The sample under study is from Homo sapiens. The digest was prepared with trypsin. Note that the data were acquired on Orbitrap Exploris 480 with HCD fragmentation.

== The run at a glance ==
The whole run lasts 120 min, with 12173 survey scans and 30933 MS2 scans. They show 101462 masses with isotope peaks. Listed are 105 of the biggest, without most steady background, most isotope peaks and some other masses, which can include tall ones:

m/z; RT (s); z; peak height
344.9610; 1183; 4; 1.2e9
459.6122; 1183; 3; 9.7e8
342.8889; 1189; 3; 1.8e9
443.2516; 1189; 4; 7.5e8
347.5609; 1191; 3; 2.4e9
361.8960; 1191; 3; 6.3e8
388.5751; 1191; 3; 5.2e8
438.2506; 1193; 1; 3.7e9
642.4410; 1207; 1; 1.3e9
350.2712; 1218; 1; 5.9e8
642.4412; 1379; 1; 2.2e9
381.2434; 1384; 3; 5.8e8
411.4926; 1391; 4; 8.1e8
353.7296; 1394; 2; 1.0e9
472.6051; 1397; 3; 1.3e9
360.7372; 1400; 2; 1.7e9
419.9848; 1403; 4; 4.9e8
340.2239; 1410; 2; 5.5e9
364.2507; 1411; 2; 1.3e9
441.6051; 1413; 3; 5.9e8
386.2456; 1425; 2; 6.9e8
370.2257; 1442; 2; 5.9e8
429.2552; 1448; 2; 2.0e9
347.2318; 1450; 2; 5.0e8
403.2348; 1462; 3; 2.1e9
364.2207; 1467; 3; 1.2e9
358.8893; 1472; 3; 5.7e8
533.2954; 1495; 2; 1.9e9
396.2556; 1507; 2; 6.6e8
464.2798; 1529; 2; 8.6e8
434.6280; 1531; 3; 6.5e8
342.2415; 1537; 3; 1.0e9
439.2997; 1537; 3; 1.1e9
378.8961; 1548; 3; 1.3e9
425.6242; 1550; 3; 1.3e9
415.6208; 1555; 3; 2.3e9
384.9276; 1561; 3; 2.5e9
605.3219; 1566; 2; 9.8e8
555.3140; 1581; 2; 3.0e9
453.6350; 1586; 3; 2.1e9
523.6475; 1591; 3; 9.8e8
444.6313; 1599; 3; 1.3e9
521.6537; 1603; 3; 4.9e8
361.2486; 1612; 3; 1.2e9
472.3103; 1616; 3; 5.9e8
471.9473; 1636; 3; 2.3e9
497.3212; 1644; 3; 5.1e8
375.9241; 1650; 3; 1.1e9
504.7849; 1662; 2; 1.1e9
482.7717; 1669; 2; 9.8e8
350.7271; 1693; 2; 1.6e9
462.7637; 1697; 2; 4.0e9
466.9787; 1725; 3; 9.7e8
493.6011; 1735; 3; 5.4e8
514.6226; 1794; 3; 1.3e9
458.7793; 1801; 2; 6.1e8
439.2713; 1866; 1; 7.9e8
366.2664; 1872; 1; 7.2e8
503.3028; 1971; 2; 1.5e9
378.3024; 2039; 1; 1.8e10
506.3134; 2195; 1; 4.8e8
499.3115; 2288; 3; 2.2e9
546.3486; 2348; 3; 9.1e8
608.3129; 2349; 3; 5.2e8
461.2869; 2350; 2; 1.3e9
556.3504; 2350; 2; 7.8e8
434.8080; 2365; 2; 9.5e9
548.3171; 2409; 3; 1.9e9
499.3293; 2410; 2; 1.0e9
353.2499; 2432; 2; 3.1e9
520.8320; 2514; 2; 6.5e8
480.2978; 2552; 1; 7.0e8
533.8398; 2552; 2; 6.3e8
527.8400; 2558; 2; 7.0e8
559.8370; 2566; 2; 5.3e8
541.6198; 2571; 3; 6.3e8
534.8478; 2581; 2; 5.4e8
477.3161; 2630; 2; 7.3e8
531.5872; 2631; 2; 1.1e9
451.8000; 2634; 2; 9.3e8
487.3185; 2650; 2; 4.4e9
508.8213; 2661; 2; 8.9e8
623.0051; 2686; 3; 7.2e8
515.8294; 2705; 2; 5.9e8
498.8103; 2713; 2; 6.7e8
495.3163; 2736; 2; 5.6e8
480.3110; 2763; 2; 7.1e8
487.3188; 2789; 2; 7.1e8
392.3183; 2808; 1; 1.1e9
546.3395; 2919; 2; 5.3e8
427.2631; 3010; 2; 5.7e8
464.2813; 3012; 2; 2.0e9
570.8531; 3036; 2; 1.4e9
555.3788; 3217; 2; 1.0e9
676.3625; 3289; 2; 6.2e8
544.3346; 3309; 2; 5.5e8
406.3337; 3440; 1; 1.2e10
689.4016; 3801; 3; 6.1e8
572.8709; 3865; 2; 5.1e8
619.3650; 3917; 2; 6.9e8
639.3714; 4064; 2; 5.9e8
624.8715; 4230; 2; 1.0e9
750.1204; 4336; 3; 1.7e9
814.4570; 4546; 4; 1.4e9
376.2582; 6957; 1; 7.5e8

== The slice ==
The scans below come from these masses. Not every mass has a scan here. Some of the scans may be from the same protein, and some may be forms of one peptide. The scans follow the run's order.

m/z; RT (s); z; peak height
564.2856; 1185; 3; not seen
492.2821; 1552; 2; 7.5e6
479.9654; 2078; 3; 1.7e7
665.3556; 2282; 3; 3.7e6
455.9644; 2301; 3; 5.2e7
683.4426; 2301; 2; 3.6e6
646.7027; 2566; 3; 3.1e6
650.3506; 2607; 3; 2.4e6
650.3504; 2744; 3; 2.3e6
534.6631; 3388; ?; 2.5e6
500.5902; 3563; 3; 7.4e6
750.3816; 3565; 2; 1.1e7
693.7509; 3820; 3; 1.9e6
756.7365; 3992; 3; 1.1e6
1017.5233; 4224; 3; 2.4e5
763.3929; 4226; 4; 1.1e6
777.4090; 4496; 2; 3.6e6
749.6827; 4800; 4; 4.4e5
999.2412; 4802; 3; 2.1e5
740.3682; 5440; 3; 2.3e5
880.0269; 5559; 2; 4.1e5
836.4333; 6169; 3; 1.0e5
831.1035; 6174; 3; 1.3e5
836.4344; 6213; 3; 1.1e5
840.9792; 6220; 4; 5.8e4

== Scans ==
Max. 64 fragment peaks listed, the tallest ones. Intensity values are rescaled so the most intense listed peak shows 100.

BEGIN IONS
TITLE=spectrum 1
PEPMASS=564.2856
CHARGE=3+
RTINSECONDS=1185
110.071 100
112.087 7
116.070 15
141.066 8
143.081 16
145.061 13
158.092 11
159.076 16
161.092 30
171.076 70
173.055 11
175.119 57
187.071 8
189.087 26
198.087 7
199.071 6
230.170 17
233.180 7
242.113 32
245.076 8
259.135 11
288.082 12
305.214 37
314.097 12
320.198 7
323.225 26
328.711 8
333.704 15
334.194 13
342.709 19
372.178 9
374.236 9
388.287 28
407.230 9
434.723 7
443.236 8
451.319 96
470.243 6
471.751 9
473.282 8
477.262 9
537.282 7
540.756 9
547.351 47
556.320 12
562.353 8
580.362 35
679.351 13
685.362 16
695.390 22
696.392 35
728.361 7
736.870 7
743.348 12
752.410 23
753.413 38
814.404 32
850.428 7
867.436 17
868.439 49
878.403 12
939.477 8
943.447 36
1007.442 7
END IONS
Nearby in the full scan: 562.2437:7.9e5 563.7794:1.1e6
Peak identities: 110.071 imm(H) | 112.087 imm(R-17) | 158.092 y1-17 | 175.119 y1 | 305.214 tag ion | 333.704 b3-18^2+ | 334.194 b3-17^2+ | 342.709 b3^2+ | 407.230 b4^2+ | 471.751 b5^2+ | 473.282 y4 | 547.351 b2 | 556.320 y5-64 | 685.362 y6-64 | 814.404 y7-64 | 878.403 y7 | 943.447 y8-64 | 1007.442 y8
Possible sequences:
* K[TMTpro]NHEEEM[Oxidation]NALR (60%)
Protein: Keratin, type I cytoskeletal 14 (KRT14, P02533) (or a close relative), a common contaminant, if the peptide is right

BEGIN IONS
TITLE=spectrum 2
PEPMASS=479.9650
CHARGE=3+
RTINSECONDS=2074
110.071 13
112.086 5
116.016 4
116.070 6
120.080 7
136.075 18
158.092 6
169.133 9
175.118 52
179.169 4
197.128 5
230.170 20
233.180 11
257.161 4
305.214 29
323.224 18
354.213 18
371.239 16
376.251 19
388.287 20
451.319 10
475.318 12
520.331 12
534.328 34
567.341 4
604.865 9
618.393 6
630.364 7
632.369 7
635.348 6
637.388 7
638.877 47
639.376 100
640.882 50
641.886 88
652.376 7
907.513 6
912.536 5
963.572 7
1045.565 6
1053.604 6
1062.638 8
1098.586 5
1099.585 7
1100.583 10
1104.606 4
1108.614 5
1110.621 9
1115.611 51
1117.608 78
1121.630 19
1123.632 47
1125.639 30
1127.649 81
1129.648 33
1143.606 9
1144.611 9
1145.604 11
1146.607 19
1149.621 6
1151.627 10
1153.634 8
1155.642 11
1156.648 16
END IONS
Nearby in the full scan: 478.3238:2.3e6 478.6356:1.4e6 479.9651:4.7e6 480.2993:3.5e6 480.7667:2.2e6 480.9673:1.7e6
Peak identities: 112.086 imm(R-17) | 158.092 y1-17 | 175.118 y1 | 257.161 y2-17 | 305.214 tag ion | 354.213 y3-17 | 371.239 y3 | 376.251 b1 | 475.318 b2 | 534.328 b4^2+ | 635.348 b3 | 963.572 y5 | 1062.638 y6
Possible sequences:
* [TMTpro]-AVC[Carbamidomethyl]K[TMTpro]PVR (99%)
Protein: Complement C2 (C2, P06681)

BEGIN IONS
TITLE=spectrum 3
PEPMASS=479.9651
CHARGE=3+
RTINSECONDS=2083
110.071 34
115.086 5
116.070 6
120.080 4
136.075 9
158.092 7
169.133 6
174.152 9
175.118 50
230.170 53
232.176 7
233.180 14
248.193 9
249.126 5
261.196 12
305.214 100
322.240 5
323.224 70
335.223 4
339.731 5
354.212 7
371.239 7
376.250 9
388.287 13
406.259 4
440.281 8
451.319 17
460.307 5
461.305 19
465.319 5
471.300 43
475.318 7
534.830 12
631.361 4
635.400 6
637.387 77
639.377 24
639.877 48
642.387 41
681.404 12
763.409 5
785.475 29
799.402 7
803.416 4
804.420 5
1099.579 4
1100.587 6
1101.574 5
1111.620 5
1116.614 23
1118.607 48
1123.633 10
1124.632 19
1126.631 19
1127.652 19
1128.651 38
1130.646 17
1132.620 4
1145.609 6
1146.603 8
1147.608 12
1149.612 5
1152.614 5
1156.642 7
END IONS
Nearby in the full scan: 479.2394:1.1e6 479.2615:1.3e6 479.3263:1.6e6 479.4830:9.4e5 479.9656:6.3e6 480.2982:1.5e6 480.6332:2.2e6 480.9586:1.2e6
Same precursor as scan 2 and at about the same time. The peaks in common include that scan's b1, b2, y1 and y3.
Peak identities: 158.092 y1-17 | 175.118 y1 | 305.214 tag ion | 354.212 y3-17 | 371.239 y3 | 376.250 b1 | 475.318 b2
Possible sequences:
* [TMTpro]-AVC[Carbamidomethyl]K[TMTpro]PVR (90%)
Protein: Complement C2 (C2, P06681)

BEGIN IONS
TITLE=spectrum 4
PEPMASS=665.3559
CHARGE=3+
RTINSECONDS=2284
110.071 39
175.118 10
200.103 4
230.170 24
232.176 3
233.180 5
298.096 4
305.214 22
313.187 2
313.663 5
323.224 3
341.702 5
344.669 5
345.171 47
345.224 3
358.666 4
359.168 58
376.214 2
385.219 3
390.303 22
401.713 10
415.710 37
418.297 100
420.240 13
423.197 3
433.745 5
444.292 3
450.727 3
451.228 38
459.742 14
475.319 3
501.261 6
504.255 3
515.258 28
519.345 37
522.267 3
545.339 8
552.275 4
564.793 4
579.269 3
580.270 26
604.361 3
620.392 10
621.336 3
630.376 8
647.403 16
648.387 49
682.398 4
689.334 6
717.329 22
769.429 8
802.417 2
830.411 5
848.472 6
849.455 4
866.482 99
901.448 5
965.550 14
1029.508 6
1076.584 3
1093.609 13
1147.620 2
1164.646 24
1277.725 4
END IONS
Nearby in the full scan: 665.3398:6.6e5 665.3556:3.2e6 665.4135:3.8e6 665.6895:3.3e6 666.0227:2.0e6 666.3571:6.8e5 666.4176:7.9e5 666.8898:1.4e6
Peak identities: 110.071 imm(H) | 175.118 y1 | 200.103 internal AQ | 298.096 internal C[Carbamidomethyl]H | 305.214 tag ion | 313.187 internal LAQ | 341.702 y6^2+ | 345.224 y3 | 359.168 b3^2+ | 376.214 y7-18^2+ | 385.219 y7^2+ | 415.710 b4^2+ | 420.240 b1 | 423.197 internal PSHT | 433.745 y8^2+ | 444.292 y4 | 451.228 b5^2+ | 515.258 b6^2+ | 522.267 internal PSHTV | 545.339 y5 | 552.275 a2 | 564.793 b7^2+ | 580.270 b2 | 621.336 internal PSHTVV | 682.398 y6 | 689.334 a3 | 717.329 b3 | 769.429 y7 | 802.417 a4 | 830.411 b4 | 848.472 y8-18 | 849.455 y8-17 | 866.482 y8 | 901.448 b5 | 965.550 y9 | 1029.508 b6 | 1076.584 y10-17 | 1093.609 y10 | 1147.620 y11-17 | 1164.646 y11 | 1277.725 y12
Possible sequences:
* [TMTpro]-DC[Carbamidomethyl]HLAQVPSHTVVAR (99%)
Protein: Serotransferrin (TF, P02787)

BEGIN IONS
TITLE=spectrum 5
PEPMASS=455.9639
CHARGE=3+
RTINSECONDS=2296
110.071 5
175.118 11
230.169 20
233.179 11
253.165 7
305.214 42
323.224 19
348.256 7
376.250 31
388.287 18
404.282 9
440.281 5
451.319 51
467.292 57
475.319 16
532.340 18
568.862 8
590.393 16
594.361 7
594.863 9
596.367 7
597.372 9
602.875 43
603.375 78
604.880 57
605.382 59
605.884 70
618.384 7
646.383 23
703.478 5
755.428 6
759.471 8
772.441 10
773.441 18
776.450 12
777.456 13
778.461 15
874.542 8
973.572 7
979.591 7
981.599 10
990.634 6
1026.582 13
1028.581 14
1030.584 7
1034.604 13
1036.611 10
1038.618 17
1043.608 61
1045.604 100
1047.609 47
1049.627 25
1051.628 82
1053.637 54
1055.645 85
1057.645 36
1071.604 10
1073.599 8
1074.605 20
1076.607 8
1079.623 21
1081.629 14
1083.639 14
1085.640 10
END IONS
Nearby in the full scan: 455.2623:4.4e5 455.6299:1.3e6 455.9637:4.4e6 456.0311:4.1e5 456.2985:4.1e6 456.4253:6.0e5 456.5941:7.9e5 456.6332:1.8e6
Peak identities: 305.214 tag ion | 348.256 a1 | 376.250 b1 | 451.319 y1 | 475.319 b2 | 532.340 b3 | 590.393 y2-17 | 618.384 a4 | 646.383 b4 | 703.478 y3-17 | 759.471 b5 | 874.542 y5-17 | 990.634 y6
Possible sequences:
* [TMTpro]-AVGNLRK[TMTpro] (90%)
Protein: Serotransferrin (TF, P02787)

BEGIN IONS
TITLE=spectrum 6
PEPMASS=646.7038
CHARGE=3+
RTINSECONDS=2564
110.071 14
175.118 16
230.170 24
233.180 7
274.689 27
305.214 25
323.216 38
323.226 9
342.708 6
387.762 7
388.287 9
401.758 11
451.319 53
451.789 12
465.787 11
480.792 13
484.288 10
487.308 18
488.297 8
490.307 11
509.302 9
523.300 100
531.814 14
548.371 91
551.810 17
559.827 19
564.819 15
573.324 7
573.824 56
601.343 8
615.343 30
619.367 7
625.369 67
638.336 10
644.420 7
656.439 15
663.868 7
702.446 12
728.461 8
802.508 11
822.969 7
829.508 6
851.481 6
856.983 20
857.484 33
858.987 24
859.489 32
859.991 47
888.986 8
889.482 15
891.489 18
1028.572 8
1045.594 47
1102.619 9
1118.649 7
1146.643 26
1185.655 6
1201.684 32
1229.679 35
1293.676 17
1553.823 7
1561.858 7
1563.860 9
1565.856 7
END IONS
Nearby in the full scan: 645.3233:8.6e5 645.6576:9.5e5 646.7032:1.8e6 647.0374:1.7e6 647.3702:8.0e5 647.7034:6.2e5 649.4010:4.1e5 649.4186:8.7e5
Peak identities: 274.689 y2^2+ | 305.214 tag ion | 323.216 y3^2+ | 401.758 b4^2+ | 451.319 y1 | 465.787 b5^2+ | 523.300 b6^2+ | 548.371 y2 | 564.819 b7-18^2+ | 573.824 b7^2+ | 625.369 prec-64^3+ | 638.336 b8-18^2+ | 656.439 b3-17 | 728.461 y4-64 | 802.508 b4 | 829.508 y5-64 | 1028.572 b6-17 | 1045.594 b6 | 1118.649 a7 | 1146.643 b7 | 1229.679 b8-64 | 1293.676 b8
Possible sequences:
* [TMTpro]-RIVEQDTM[Oxidation]PPK[TMTpro] (99%)
Protein: ATP-dependent RNA helicase DDX3X (DDX3X, O00571) (or a close relative)

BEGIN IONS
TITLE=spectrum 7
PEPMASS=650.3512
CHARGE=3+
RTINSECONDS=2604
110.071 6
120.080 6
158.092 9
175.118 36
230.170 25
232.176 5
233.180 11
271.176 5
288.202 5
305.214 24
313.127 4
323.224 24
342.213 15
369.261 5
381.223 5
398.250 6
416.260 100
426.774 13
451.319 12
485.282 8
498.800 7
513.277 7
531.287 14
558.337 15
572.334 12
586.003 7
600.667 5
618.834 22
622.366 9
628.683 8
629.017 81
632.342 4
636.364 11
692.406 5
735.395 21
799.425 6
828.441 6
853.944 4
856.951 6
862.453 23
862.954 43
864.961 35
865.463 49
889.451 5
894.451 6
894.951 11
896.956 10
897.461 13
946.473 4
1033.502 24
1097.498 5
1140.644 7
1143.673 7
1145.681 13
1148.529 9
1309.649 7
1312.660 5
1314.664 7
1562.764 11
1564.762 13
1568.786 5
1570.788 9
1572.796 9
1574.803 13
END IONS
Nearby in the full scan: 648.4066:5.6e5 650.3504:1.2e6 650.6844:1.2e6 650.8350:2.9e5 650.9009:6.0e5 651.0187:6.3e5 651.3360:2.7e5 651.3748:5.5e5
Peak identities: 120.080 imm(F) | 158.092 y1-17 | 175.118 y1 | 271.176 y2-17 | 288.202 y2 | 305.214 tag ion | 369.261 b1^2+ | 398.250 y3-18 | 416.260 y3 | 426.774 b2^2+ | 498.800 b4^2+ | 513.277 y4-18 | 531.287 y4 | 572.334 b5^2+ | 629.017 prec-64^3+ | 636.364 b6^2+ | 889.451 y7-64 | 946.473 y8-64 | 1033.502 y9-64 | 1097.498 y9 | 1148.529 y10-64
Possible sequences:
* [TMTpro]-K[TMTpro]DSGFQM[Oxidation]N[Deamidated]QLR (98%)
Protein: Serotransferrin (TF, P02787)

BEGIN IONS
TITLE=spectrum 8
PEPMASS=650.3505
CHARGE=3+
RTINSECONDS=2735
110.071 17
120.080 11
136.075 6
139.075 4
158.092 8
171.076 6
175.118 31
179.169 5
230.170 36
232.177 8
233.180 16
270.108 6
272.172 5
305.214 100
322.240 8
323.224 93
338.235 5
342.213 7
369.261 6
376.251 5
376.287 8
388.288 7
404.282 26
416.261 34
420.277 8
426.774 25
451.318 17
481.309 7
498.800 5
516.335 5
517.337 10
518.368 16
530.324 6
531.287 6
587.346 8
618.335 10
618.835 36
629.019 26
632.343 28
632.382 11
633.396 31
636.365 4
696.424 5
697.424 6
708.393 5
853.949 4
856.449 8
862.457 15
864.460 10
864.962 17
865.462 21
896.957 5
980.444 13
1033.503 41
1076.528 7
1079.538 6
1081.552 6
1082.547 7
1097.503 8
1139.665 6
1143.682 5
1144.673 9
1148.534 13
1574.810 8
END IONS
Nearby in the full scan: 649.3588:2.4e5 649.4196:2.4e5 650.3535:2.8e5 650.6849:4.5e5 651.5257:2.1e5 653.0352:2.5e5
Same precursor as scan 7, but 2 min later. The peaks in common include scan 7's b1^2+, b2^2+, b4^2+, b6^2+, y1, y3, y4 and y9.
Peak identities: 120.080 imm(F) | 158.092 y1-17 | 175.118 y1 | 305.214 tag ion | 369.261 b1^2+ | 416.261 y3 | 426.774 b2^2+ | 498.800 b4^2+ | 531.287 y4 | 629.019 prec-64^3+ | 636.365 b6^2+ | 1033.503 y9-64 | 1097.503 y9 | 1148.534 y10-64
Possible sequences:
* [TMTpro]-K[TMTpro]DSGFQM[Oxidation]N[Deamidated]QLR (98%)
Protein: Serotransferrin (TF, P02787)

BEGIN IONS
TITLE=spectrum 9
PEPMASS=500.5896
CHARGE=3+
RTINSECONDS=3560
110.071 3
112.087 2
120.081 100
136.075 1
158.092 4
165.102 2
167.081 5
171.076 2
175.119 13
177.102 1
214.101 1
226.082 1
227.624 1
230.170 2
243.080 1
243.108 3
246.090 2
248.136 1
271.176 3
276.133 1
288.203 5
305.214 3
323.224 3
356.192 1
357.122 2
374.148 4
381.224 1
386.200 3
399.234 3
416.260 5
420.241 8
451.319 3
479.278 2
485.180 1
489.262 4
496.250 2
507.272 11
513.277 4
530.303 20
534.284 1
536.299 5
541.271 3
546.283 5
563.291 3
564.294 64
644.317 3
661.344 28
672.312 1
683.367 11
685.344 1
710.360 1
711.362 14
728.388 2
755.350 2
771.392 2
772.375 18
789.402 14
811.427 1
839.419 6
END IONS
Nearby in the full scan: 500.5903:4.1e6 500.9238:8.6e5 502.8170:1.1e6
Relative to scan 7, the neutral mass is about 449.28 Da lighter. The peaks in common include that scan's y1, y2 and y3.
Peak identities: 112.087 imm(R-17) | 120.081 imm(F) | 158.092 y1-17 | 175.119 y1 | 243.108 internal NQ | 246.090 internal MN | 248.136 internal FQ-28 | 271.176 y2-17 | 276.133 internal FQ | 288.203 y2 | 305.214 tag ion | 356.192 internal NQL | 374.148 internal QMN | 399.234 y3-17 | 416.260 y3 | 420.241 b1 | 479.278 a2 | 489.262 b2-18 | 507.272 b2 | 513.277 y4-17 | 530.303 y4 | 536.299 a3 | 546.283 b3-18 | 564.294 b3 | 644.317 y5-17 | 661.344 y5 | 683.367 a4 | 711.362 b4 | 772.375 y6-17 | 789.402 y6 | 811.427 a5 | 839.419 b5
Possible sequences:
* [TMTpro]-DSGFQMNQLR (99%)
Protein: Serotransferrin (TF, P02787)

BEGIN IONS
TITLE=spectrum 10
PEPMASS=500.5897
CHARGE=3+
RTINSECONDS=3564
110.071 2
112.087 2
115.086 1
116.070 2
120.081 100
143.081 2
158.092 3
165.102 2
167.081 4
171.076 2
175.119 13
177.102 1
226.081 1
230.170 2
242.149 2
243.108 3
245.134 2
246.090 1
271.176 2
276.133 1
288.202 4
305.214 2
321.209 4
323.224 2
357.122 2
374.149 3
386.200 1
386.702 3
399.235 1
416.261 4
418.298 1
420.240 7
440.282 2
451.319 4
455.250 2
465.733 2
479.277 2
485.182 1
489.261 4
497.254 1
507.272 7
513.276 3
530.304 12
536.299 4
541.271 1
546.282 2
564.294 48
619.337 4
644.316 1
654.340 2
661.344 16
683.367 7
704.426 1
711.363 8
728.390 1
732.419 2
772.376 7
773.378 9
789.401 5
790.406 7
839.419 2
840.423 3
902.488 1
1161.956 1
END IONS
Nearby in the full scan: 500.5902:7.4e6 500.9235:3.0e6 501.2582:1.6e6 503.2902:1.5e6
Same precursor as scan 9 and at about the same time. Shared peaks include scan 9's b4, b5, y1, y2, y3, y4, y5 and y6.
Peak identities: 112.087 imm(R-17) | 120.081 imm(F) | 158.092 y1-17 | 175.119 y1 | 242.149 internal QL | 243.108 internal NQ | 246.090 internal MN | 271.176 y2-17 | 276.133 internal FQ | 288.202 y2 | 305.214 tag ion | 374.149 internal QMN | 399.235 y3-17 | 416.261 y3 | 420.240 b1 | 479.277 a2 | 489.261 b2-18 | 497.254 y8^2+ | 507.272 b2 | 513.276 y4-17 | 530.304 y4 | 536.299 a3 | 546.282 b3-18 | 564.294 b3 | 644.316 y5-17 | 661.344 y5 | 683.367 a4 | 711.363 b4 | 772.376 y6-17 | 789.401 y6 | 839.419 b5
Possible sequences:
* [TMTpro]-DSGFQMNQLR (99%)
Protein: Serotransferrin (TF, P02787)

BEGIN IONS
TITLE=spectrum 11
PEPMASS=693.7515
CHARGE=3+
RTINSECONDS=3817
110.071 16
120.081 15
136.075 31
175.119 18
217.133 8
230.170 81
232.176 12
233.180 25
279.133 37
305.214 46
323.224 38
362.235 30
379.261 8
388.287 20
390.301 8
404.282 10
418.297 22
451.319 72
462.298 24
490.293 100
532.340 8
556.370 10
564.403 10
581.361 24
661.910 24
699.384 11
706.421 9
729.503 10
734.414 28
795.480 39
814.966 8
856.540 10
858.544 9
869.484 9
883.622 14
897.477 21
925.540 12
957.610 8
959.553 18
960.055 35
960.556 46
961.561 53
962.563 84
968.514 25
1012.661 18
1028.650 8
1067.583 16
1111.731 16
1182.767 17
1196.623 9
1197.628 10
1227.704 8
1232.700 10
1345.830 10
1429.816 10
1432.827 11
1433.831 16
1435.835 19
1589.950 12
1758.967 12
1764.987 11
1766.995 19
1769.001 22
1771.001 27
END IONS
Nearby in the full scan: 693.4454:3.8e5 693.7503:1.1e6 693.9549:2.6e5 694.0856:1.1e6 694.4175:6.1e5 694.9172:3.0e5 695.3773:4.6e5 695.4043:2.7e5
Peak identities: 120.081 imm(F) | 136.075 imm(Y) | 305.214 tag ion | 362.235 b1 | 451.319 y1 | 462.298 a2 | 490.293 b2 | 556.370 y4^2+ | 706.421 a4 | 734.414 b4 | 795.480 y8^2+ | 814.966 b9^2+ | 869.484 a5 | 883.622 y2 | 897.477 b5 | 968.514 b6 | 1012.661 y3 | 1067.583 b7 | 1111.731 y4 | 1182.767 y5 | 1196.623 b8 | 1197.628 b8 M+1 | 1345.830 y6 | 1589.950 y8
Possible sequences:
* [TMTpro]-GQPFYAVEK[TMTpro]K[TMTpro] (99%)
Protein: Lipoma-preferred partner (LPP, Q93052)

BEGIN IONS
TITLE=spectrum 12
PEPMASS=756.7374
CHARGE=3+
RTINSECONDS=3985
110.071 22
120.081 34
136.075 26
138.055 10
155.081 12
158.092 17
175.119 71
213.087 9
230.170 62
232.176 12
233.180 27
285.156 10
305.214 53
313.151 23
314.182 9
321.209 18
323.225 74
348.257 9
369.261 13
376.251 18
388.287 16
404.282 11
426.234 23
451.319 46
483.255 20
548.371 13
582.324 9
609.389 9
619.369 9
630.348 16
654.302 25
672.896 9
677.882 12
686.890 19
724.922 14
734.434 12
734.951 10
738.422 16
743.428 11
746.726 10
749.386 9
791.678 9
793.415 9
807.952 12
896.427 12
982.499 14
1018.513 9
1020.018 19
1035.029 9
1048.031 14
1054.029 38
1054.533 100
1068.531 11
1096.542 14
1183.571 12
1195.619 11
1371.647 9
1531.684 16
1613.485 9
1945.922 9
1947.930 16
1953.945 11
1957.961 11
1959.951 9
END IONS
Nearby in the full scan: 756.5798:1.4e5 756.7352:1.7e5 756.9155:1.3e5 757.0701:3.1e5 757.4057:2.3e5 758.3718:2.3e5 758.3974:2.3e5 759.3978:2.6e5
Peak identities: 120.081 imm(F) | 158.092 y1-17 | 175.119 y1 | 305.214 tag ion | 369.261 b1^2+ | 630.348 b6^2+ | 654.302 y5 | 677.882 b7-18^2+ | 686.890 b7^2+ | 743.428 b8^2+ | 807.952 b9^2+ | 896.427 y7 | 1096.542 y9 | 1183.571 y10 | 1371.647 y12 | 1531.684 y13
Possible sequences:
* [TMTpro]-K[TMTpro]C[Carbamidomethyl]STSSLLEAC[Carbamidomethyl]TFR (99%)
Protein: Serotransferrin (TF, P02787)

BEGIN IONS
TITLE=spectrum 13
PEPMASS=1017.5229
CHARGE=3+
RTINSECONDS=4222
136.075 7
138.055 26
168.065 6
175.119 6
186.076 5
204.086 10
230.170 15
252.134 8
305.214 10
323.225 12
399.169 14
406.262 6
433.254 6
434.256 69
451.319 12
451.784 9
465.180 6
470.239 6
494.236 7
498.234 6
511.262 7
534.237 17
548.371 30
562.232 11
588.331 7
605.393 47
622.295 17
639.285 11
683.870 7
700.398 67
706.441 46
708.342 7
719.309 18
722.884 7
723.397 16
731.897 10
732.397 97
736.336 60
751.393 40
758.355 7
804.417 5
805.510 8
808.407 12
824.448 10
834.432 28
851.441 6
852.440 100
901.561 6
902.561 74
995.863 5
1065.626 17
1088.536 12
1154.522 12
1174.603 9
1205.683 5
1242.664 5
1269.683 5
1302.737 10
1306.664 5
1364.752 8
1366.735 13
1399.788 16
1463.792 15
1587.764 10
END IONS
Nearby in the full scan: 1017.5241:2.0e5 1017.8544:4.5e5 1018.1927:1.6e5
Peak identities: 136.075 imm(Y) | 252.134 internal PPG | 305.214 tag ion | 399.169 internal PPGM[Oxidation] | 406.262 a1 | 434.256 b1 | 451.319 y1 | 451.784 y6^2+ | 465.180 internal PGM[Oxidation]Y | 494.236 internal PPGAGN | 548.371 y2 | 562.232 internal PPGM[Oxidation]Y | 588.331 b3 | 605.393 y3 | 683.870 y10^2+ | 700.398 y11-64^2+ | 706.441 y4 | 723.397 y11-18^2+ | 732.397 y11^2+ | 751.393 b4 | 805.510 y5 | 824.448 a5 | 834.432 b5-18 | 852.440 b5 | 902.561 y6 | 1065.626 y7 | 1174.603 b9 | 1205.683 y9-64 | 1269.683 y9 | 1302.737 y10-64 | 1366.735 y10 | 1399.788 y11-64 | 1463.792 y11 | 1587.764 b13
Possible sequences:
* [TMTpro]-EPGYTPPGAGNQNPPGM[Oxidation]YPVTGPK[TMTpro] (99%)
Protein: Lipoma-preferred partner (LPP, Q93052)

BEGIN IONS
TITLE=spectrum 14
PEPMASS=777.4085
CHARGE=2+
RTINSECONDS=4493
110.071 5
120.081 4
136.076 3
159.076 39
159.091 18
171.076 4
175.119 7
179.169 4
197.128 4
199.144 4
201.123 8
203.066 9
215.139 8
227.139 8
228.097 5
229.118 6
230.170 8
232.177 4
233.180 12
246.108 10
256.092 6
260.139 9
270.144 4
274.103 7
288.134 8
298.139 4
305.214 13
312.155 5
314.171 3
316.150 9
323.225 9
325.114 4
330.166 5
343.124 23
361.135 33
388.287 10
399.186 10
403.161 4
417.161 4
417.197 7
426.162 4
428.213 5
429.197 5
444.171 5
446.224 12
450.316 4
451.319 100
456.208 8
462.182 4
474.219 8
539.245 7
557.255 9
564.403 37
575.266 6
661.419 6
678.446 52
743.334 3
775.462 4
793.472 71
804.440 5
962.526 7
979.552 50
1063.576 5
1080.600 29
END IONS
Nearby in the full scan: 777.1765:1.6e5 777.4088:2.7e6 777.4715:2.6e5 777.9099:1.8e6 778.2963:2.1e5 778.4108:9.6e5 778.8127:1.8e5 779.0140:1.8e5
Peak identities: 159.076 b2 | 159.091 imm(W) | 197.128 internal LT-18 | 201.123 internal DL-28 | 203.066 internal SD | 215.139 internal LT | 228.097 b3-18 | 229.118 internal DL | 246.108 b3 | 256.092 internal ASD-18 | 260.139 internal TW-28 | 274.103 internal ASD | 288.134 internal TW | 298.139 internal SDL-18 | 305.214 tag ion | 312.155 internal DLT-18 | 316.150 internal SDL | 330.166 internal DLT | 343.124 b4-18 | 361.135 b4 | 403.161 internal TWD | 417.197 internal SDLT | 446.224 a5 | 451.319 y1 | 456.208 b5-18 | 474.219 b5 | 557.255 b6-18 | 564.403 y2 | 575.266 b6 | 661.419 y3-17 | 678.446 y3 | 743.334 b7-18 | 775.462 y4-18 | 793.472 y4 | 962.526 y5-17 | 979.552 y5 | 1063.576 y6-17 | 1080.600 y6
Possible sequences:
* SASDLTWDNLK[TMTpro] (99%)
Protein: Serotransferrin (TF, P02787)

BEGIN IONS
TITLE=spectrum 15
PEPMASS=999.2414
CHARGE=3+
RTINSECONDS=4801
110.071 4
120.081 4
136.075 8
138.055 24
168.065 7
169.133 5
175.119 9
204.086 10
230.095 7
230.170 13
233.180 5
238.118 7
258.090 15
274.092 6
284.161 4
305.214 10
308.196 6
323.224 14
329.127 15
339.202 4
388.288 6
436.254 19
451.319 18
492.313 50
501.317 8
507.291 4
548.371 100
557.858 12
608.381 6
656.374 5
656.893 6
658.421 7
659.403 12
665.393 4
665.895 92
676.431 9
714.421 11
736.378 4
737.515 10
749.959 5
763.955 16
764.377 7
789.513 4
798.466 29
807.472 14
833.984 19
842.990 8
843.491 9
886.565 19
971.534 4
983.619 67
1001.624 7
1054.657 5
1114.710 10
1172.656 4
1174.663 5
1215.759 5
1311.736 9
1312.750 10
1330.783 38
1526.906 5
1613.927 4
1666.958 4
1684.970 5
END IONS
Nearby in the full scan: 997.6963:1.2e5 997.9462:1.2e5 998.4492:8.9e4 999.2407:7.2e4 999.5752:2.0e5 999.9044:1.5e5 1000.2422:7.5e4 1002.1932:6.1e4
Peak identities: 136.075 imm(Y) | 230.095 internal PC[Carbamidomethyl]-28 | 258.090 internal PC[Carbamidomethyl] | 284.161 internal PVS | 305.214 tag ion | 308.196 internal PPL | 329.127 internal APC[Carbamidomethyl] | 339.202 internal PLQ | 436.254 internal PPLQ | 451.319 y1 | 492.313 y6^2+ | 501.317 b3^2+ | 548.371 y2 | 557.858 b4^2+ | 608.381 b5^2+ | 656.374 y9^2+ | 656.893 b6-18^2+ | 658.421 y3-18 | 659.403 y3-17 | 665.895 b6^2+ | 676.431 y3 | 714.421 b7^2+ | 737.515 b1 | 763.955 b8^2+ | 789.513 y4 | 798.466 b9-18^2+ | 807.472 b9^2+ | 833.984 b10-18^2+ | 842.990 b10^2+ | 843.491 b10^2+ M+1 | 886.565 y5 | 971.534 b12^2+ | 983.619 y6 | 1001.624 b3 | 1054.657 y7 | 1114.710 b4 | 1215.759 b5 | 1311.736 y9 | 1312.750 y9 M+1 | 1330.783 b6 | 1526.906 b8 | 1613.927 b9 | 1666.958 b10-18 | 1684.970 b10
Possible sequences:
* [TMTpro]-K[TMTpro]TYITDPVSAPC[Carbamidomethyl]APPLQPK[TMTpro] (99%)
Protein: Lipoma-preferred partner (LPP, Q93052)

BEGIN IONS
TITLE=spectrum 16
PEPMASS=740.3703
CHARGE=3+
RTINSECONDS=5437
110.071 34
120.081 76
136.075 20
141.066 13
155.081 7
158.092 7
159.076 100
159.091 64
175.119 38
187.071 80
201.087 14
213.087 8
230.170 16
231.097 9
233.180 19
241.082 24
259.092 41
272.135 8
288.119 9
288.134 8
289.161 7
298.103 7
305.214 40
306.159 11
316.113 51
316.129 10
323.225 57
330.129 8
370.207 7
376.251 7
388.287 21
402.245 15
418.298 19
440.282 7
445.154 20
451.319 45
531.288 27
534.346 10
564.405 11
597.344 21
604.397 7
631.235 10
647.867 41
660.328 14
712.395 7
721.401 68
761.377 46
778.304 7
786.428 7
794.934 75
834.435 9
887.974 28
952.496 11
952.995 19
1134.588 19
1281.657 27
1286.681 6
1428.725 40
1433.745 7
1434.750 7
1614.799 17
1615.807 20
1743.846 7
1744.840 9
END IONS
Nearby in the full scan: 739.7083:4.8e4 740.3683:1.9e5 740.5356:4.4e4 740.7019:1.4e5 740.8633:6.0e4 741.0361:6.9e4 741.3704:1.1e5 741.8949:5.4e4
Peak identities: 120.081 imm(F) | 158.092 y1-17 | 159.076 a2 | 159.091 imm(W) | 175.119 y1 | 187.071 b2 | 201.087 internal AE | 213.087 internal TE-18 | 231.097 internal TE | 241.082 internal EE-18 | 259.092 internal EE | 272.135 y2-17 | 288.119 a3 | 288.134 internal EW-28 | 289.161 y2 | 298.103 b3-18 | 305.214 tag ion | 316.113 b3 | 316.129 internal EW | 330.129 internal AEE | 402.245 y3 | 445.154 b4 | 531.288 y4 | 597.344 y7^2+ | 631.235 b5 | 647.867 y8^2+ | 660.328 y5 | 712.395 y9-18^2+ | 721.401 y9^2+ | 761.377 y6 | 778.304 b6 | 786.428 y10-17^2+ | 794.934 y10^2+ | 887.974 y11^2+ | 952.496 y12^2+ | 952.995 y12^2+ M+1
Possible sequences:
* DAEEWFFTK[TMTpro]TEELNR (99%)
Protein: Keratin, type I cytoskeletal 14 (KRT14, P02533) (or a close relative), a common contaminant

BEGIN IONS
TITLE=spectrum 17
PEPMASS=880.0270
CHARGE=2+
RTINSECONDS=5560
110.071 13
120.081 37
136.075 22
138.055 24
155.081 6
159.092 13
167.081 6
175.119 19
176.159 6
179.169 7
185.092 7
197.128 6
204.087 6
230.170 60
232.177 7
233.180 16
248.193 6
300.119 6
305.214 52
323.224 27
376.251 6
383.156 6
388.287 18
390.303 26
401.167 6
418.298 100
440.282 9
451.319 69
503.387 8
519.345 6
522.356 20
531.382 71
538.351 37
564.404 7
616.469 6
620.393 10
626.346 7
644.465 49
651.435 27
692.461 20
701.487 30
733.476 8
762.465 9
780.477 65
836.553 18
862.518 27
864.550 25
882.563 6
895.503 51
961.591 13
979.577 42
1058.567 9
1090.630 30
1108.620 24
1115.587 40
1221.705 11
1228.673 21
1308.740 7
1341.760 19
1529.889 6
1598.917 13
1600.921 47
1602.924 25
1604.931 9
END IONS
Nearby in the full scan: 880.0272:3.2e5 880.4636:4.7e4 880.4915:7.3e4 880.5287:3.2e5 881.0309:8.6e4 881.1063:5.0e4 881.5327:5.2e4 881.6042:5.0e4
Peak identities: 136.075 imm(Y) | 305.214 tag ion | 390.303 a1 | 418.298 b1 | 451.319 y1 | 503.387 a2 | 531.382 b2 | 538.351 y2 | 616.469 a3 | 644.465 b3 | 651.435 y3 | 701.487 b4 | 762.465 y4-18 | 780.477 y4 | 836.553 a5 | 864.550 b5 | 895.503 y5 | 979.577 b6 | 1058.567 y6 | 1108.620 b7 | 1115.587 y7 | 1221.705 b8 | 1228.673 y8 | 1308.740 b9 | 1341.760 y9
Possible sequences:
* [TMTpro]-LLLGYN[Deamidated]EISK[TMTpro] (99%)
Protein: Osteomodulin (OMD, Q99983)

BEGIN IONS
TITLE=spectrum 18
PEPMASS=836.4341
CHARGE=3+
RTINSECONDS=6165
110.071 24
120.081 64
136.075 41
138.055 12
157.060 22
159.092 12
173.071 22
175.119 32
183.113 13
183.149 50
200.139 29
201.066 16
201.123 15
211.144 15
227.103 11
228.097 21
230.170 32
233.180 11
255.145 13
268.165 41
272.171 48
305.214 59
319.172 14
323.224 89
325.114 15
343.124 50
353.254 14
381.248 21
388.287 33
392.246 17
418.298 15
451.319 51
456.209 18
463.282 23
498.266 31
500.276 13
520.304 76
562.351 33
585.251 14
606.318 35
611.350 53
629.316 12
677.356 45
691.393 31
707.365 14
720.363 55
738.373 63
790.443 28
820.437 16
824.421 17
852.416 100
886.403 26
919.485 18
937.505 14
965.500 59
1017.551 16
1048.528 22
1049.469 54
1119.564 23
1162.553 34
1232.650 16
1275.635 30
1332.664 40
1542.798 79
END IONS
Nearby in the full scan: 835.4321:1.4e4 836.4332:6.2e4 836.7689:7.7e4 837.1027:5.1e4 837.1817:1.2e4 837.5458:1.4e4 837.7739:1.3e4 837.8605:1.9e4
Peak identities: 136.075 imm(Y) | 159.092 imm(W) | 175.119 y1 | 183.149 internal IP-28 | 211.144 internal IP | 227.103 internal PE | 255.145 y2-17 | 268.165 internal PIG | 272.171 y2 | 305.214 tag ion | 381.248 internal IPIG | 392.246 b1 | 463.282 b2 | 498.266 y4 | 520.304 b3 | 611.350 y5 | 629.316 y10-18^2+ | 720.363 b4-18 | 738.373 b4 | 824.421 a5 | 852.416 b5 | 886.403 y7 | 937.505 a6 | 965.500 b6 | 1049.469 y8 | 1162.553 y9 | 1232.650 b9 | 1275.635 y10 | 1332.664 y11 | 1542.798 y13
Possible sequences:
* [TMTpro]-SAGW[Dioxidation]NIPIGLLYC[Carbamidomethyl]DLPEPR (90%)
Protein: Serotransferrin (TF, P02787)

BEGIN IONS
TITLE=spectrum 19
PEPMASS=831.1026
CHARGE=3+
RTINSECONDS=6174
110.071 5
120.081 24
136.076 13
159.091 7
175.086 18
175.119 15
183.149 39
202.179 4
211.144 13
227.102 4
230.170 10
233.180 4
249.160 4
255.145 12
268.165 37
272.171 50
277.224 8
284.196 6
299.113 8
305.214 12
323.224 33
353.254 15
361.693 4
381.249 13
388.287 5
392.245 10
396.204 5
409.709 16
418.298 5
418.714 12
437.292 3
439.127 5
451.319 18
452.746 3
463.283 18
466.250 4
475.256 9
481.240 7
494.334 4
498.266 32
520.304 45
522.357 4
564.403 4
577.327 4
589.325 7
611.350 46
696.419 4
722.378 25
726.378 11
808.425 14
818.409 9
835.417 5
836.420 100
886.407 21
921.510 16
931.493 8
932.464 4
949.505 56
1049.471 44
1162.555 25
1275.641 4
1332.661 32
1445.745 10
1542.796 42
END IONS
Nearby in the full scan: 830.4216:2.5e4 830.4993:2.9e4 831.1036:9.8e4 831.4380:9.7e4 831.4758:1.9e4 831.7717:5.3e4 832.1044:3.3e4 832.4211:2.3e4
Against scan 18, the neutral mass is about 15.99 Da lighter. The peaks in common include scan 18's y4, y5, y7, y8, y9, y10, y11 and y13. Moved by the same mass: that scan's b4 to 722.378, b5 to 836.420, b6 to 949.505.
Peak identities: 136.076 imm(Y) | 159.091 imm(W) | 175.119 y1 | 183.149 internal IP-28 | 211.144 internal IP | 227.102 internal PE | 255.145 y2-17 | 268.165 internal PIG | 272.171 y2 | 284.196 internal IGL | 305.214 tag ion | 381.249 internal IPIG | 392.245 b1 | 439.127 internal YC[Carbamidomethyl]D | 463.283 b2 | 481.240 y4-17 | 494.334 internal PIGLL | 498.266 y4 | 520.304 b3 | 611.350 y5 | 722.378 b4 | 726.378 y6 | 808.425 a5 | 818.409 b5-18 | 836.420 b5 | 886.407 y7 | 921.510 a6 | 931.493 b6-18 | 949.505 b6 | 1049.471 y8 | 1162.555 y9 | 1275.641 y10 | 1332.661 y11 | 1445.745 y12 | 1542.796 y13
Possible sequences:
* [TMTpro]-SAGW[Oxidation]NIPIGLLYC[Carbamidomethyl]DLPEPR (90%)
Protein: Serotransferrin (TF, P02787)

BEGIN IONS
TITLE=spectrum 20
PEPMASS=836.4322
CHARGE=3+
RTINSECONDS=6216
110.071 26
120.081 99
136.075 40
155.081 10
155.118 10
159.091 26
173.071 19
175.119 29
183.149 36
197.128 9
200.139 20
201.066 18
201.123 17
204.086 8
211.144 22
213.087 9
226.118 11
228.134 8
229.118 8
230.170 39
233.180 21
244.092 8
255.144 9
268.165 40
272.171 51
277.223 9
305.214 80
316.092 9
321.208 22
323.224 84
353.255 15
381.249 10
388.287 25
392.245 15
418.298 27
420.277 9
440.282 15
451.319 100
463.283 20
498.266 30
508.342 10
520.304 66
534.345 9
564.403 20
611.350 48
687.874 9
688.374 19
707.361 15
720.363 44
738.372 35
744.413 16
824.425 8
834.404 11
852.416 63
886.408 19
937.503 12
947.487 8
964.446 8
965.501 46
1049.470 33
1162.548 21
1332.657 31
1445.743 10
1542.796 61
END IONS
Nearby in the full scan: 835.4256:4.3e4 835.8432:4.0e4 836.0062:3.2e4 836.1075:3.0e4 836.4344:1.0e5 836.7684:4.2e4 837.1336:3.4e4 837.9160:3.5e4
The same precursor as scan 18. Shared peaks include that scan's y2, y4, y5, y7, y8, y9, y11 and y13.
Peak identities: 136.075 imm(Y) | 159.091 imm(W) | 175.119 y1 | 183.149 internal IP-28 | 200.139 internal NI-28 | 201.123 internal DL-28 | 211.144 internal IP | 228.134 internal NI | 229.118 internal DL | 255.144 y2-17 | 268.165 internal PIG | 272.171 y2 | 305.214 tag ion | 381.249 internal IPIG | 392.245 b1 | 463.283 b2 | 498.266 y4 | 520.304 b3 | 611.350 y5 | 720.363 b4-18 | 738.372 b4 | 824.425 a5 | 834.404 b5-18 | 852.416 b5 | 886.408 y7 | 937.503 a6 | 947.487 b6-18 | 965.501 b6 | 1049.470 y8 | 1162.548 y9 | 1332.657 y11 | 1445.743 y12 | 1542.796 y13
Possible sequences:
* [TMTpro]-SAGW[Dioxidation]NIPIGLLYC[Carbamidomethyl]DLPEPR (90%)
Protein: Serotransferrin (TF, P02787)

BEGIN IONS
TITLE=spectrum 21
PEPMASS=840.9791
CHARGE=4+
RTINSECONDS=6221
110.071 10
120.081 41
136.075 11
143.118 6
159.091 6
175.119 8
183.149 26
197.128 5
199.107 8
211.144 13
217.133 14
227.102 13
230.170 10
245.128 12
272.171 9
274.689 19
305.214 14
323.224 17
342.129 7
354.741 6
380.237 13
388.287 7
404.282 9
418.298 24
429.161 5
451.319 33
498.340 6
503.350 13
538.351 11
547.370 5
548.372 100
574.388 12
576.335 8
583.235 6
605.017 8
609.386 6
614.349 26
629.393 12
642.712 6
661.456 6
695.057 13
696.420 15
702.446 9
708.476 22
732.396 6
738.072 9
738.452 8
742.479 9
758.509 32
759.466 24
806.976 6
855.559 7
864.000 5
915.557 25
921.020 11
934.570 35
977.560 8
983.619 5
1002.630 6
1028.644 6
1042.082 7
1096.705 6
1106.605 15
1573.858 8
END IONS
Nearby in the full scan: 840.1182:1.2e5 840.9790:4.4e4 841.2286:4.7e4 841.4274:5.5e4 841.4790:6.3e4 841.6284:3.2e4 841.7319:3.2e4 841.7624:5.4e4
Peak identities: 110.071 imm(H) | 120.081 imm(F) | 183.149 internal PL-28 | 211.144 internal PL | 217.133 internal FP-28 | 245.128 internal FP | 274.689 y2^2+ | 305.214 tag ion | 418.298 b1 | 451.319 y1 | 548.372 y2 | 576.335 b12^3+ | 614.349 b13^3+ | 629.393 b3 | 661.456 y3 | 695.057 b15^3+ | 738.072 b16^3+ | 738.452 b10^2+ | 742.479 b4 | 758.509 y4 | 806.976 b11^2+ | 855.559 b5 | 864.000 b12^2+ | 921.020 b13^2+ | 977.560 b14^2+ | 983.619 b6 | 1002.630 y6 | 1042.082 b15^2+ | 1096.705 b7 | 1106.605 b16^2+
Possible sequences:
* [TMTpro]-LPNLLQLHLEHNNLEEFPFPLPK[TMTpro] (99%)
Protein: Osteomodulin (OMD, Q99983)

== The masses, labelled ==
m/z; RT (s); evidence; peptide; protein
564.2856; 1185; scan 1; K[TMTpro]NHEEEM[Oxidation]NALR (uncertain); KRT14 (or a close relative), a contaminant, if the peptide is right
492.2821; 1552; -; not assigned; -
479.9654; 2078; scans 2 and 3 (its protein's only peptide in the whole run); [TMTpro]-AVC[Carbamidomethyl]K[TMTpro]PVR; C2 (rests on one peptide)
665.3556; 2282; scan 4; [TMTpro]-DC[Carbamidomethyl]HLAQVPSHTVVAR; TF
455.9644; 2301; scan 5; [TMTpro]-AVGNLRK[TMTpro]; TF
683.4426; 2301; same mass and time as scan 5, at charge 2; [TMTpro]-AVGNLRK[TMTpro]; TF
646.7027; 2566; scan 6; [TMTpro]-RIVEQDTM[Oxidation]PPK[TMTpro]; DDX3X (or a close relative)
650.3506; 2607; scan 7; [TMTpro]-K[TMTpro]DSGFQM[Oxidation]N[Deamidated]QLR; TF
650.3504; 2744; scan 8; [TMTpro]-K[TMTpro]DSGFQM[Oxidation]N[Deamidated]QLR; TF
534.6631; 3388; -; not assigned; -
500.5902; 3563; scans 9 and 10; [TMTpro]-DSGFQMNQLR; TF
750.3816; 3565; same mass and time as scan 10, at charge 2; [TMTpro]-DSGFQMNQLR; TF
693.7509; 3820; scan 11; [TMTpro]-GQPFYAVEK[TMTpro]K[TMTpro]; LPP
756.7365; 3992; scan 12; [TMTpro]-K[TMTpro]C[Carbamidomethyl]STSSLLEAC[Carbamidomethyl]TFR; TF
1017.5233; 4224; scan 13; [TMTpro]-EPGYTPPGAGNQNPPGM[Oxidation]YPVTGPK[TMTpro]; LPP
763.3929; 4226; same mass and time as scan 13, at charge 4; [TMTpro]-EPGYTPPGAGNQNPPGM[Oxidation]YPVTGPK[TMTpro]; LPP
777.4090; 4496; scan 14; SASDLTWDNLK[TMTpro]; TF
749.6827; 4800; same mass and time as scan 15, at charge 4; [TMTpro]-K[TMTpro]TYITDPVSAPC[Carbamidomethyl]APPLQPK[TMTpro]; LPP
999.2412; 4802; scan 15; [TMTpro]-K[TMTpro]TYITDPVSAPC[Carbamidomethyl]APPLQPK[TMTpro]; LPP
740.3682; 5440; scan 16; DAEEWFFTK[TMTpro]TEELNR; KRT14 (or a close relative), a contaminant
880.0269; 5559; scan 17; [TMTpro]-LLLGYN[Deamidated]EISK[TMTpro]; OMD
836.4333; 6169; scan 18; [TMTpro]-SAGW[Dioxidation]NIPIGLLYC[Carbamidomethyl]DLPEPR; TF
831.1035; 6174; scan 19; [TMTpro]-SAGW[Oxidation]NIPIGLLYC[Carbamidomethyl]DLPEPR; TF
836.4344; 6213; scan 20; [TMTpro]-SAGW[Dioxidation]NIPIGLLYC[Carbamidomethyl]DLPEPR; TF
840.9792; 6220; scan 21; [TMTpro]-LPNLLQLHLEHNNLEEFPFPLPK[TMTpro]; OMD

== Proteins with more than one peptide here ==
- Scans 4, 5, 7, 8, 9, 10, 12, 14, 18, 19 and 20: 7 peptides of Serotransferrin (TF, P02787). These scans cover residues 122-132, 144-162, 259-273, 454-464 and 677-696 of its 698 residues.
- Scans 11, 13 and 15: 3 peptides of Lipoma-preferred partner (LPP, Q93052). These scans cover residues 329-371 and 453-462 of its 612 residues.
- Scans 17 and 21: 2 peptides of Osteomodulin (OMD, Q99983). These scans cover residues 140-162 and 167-176 of its 421 residues.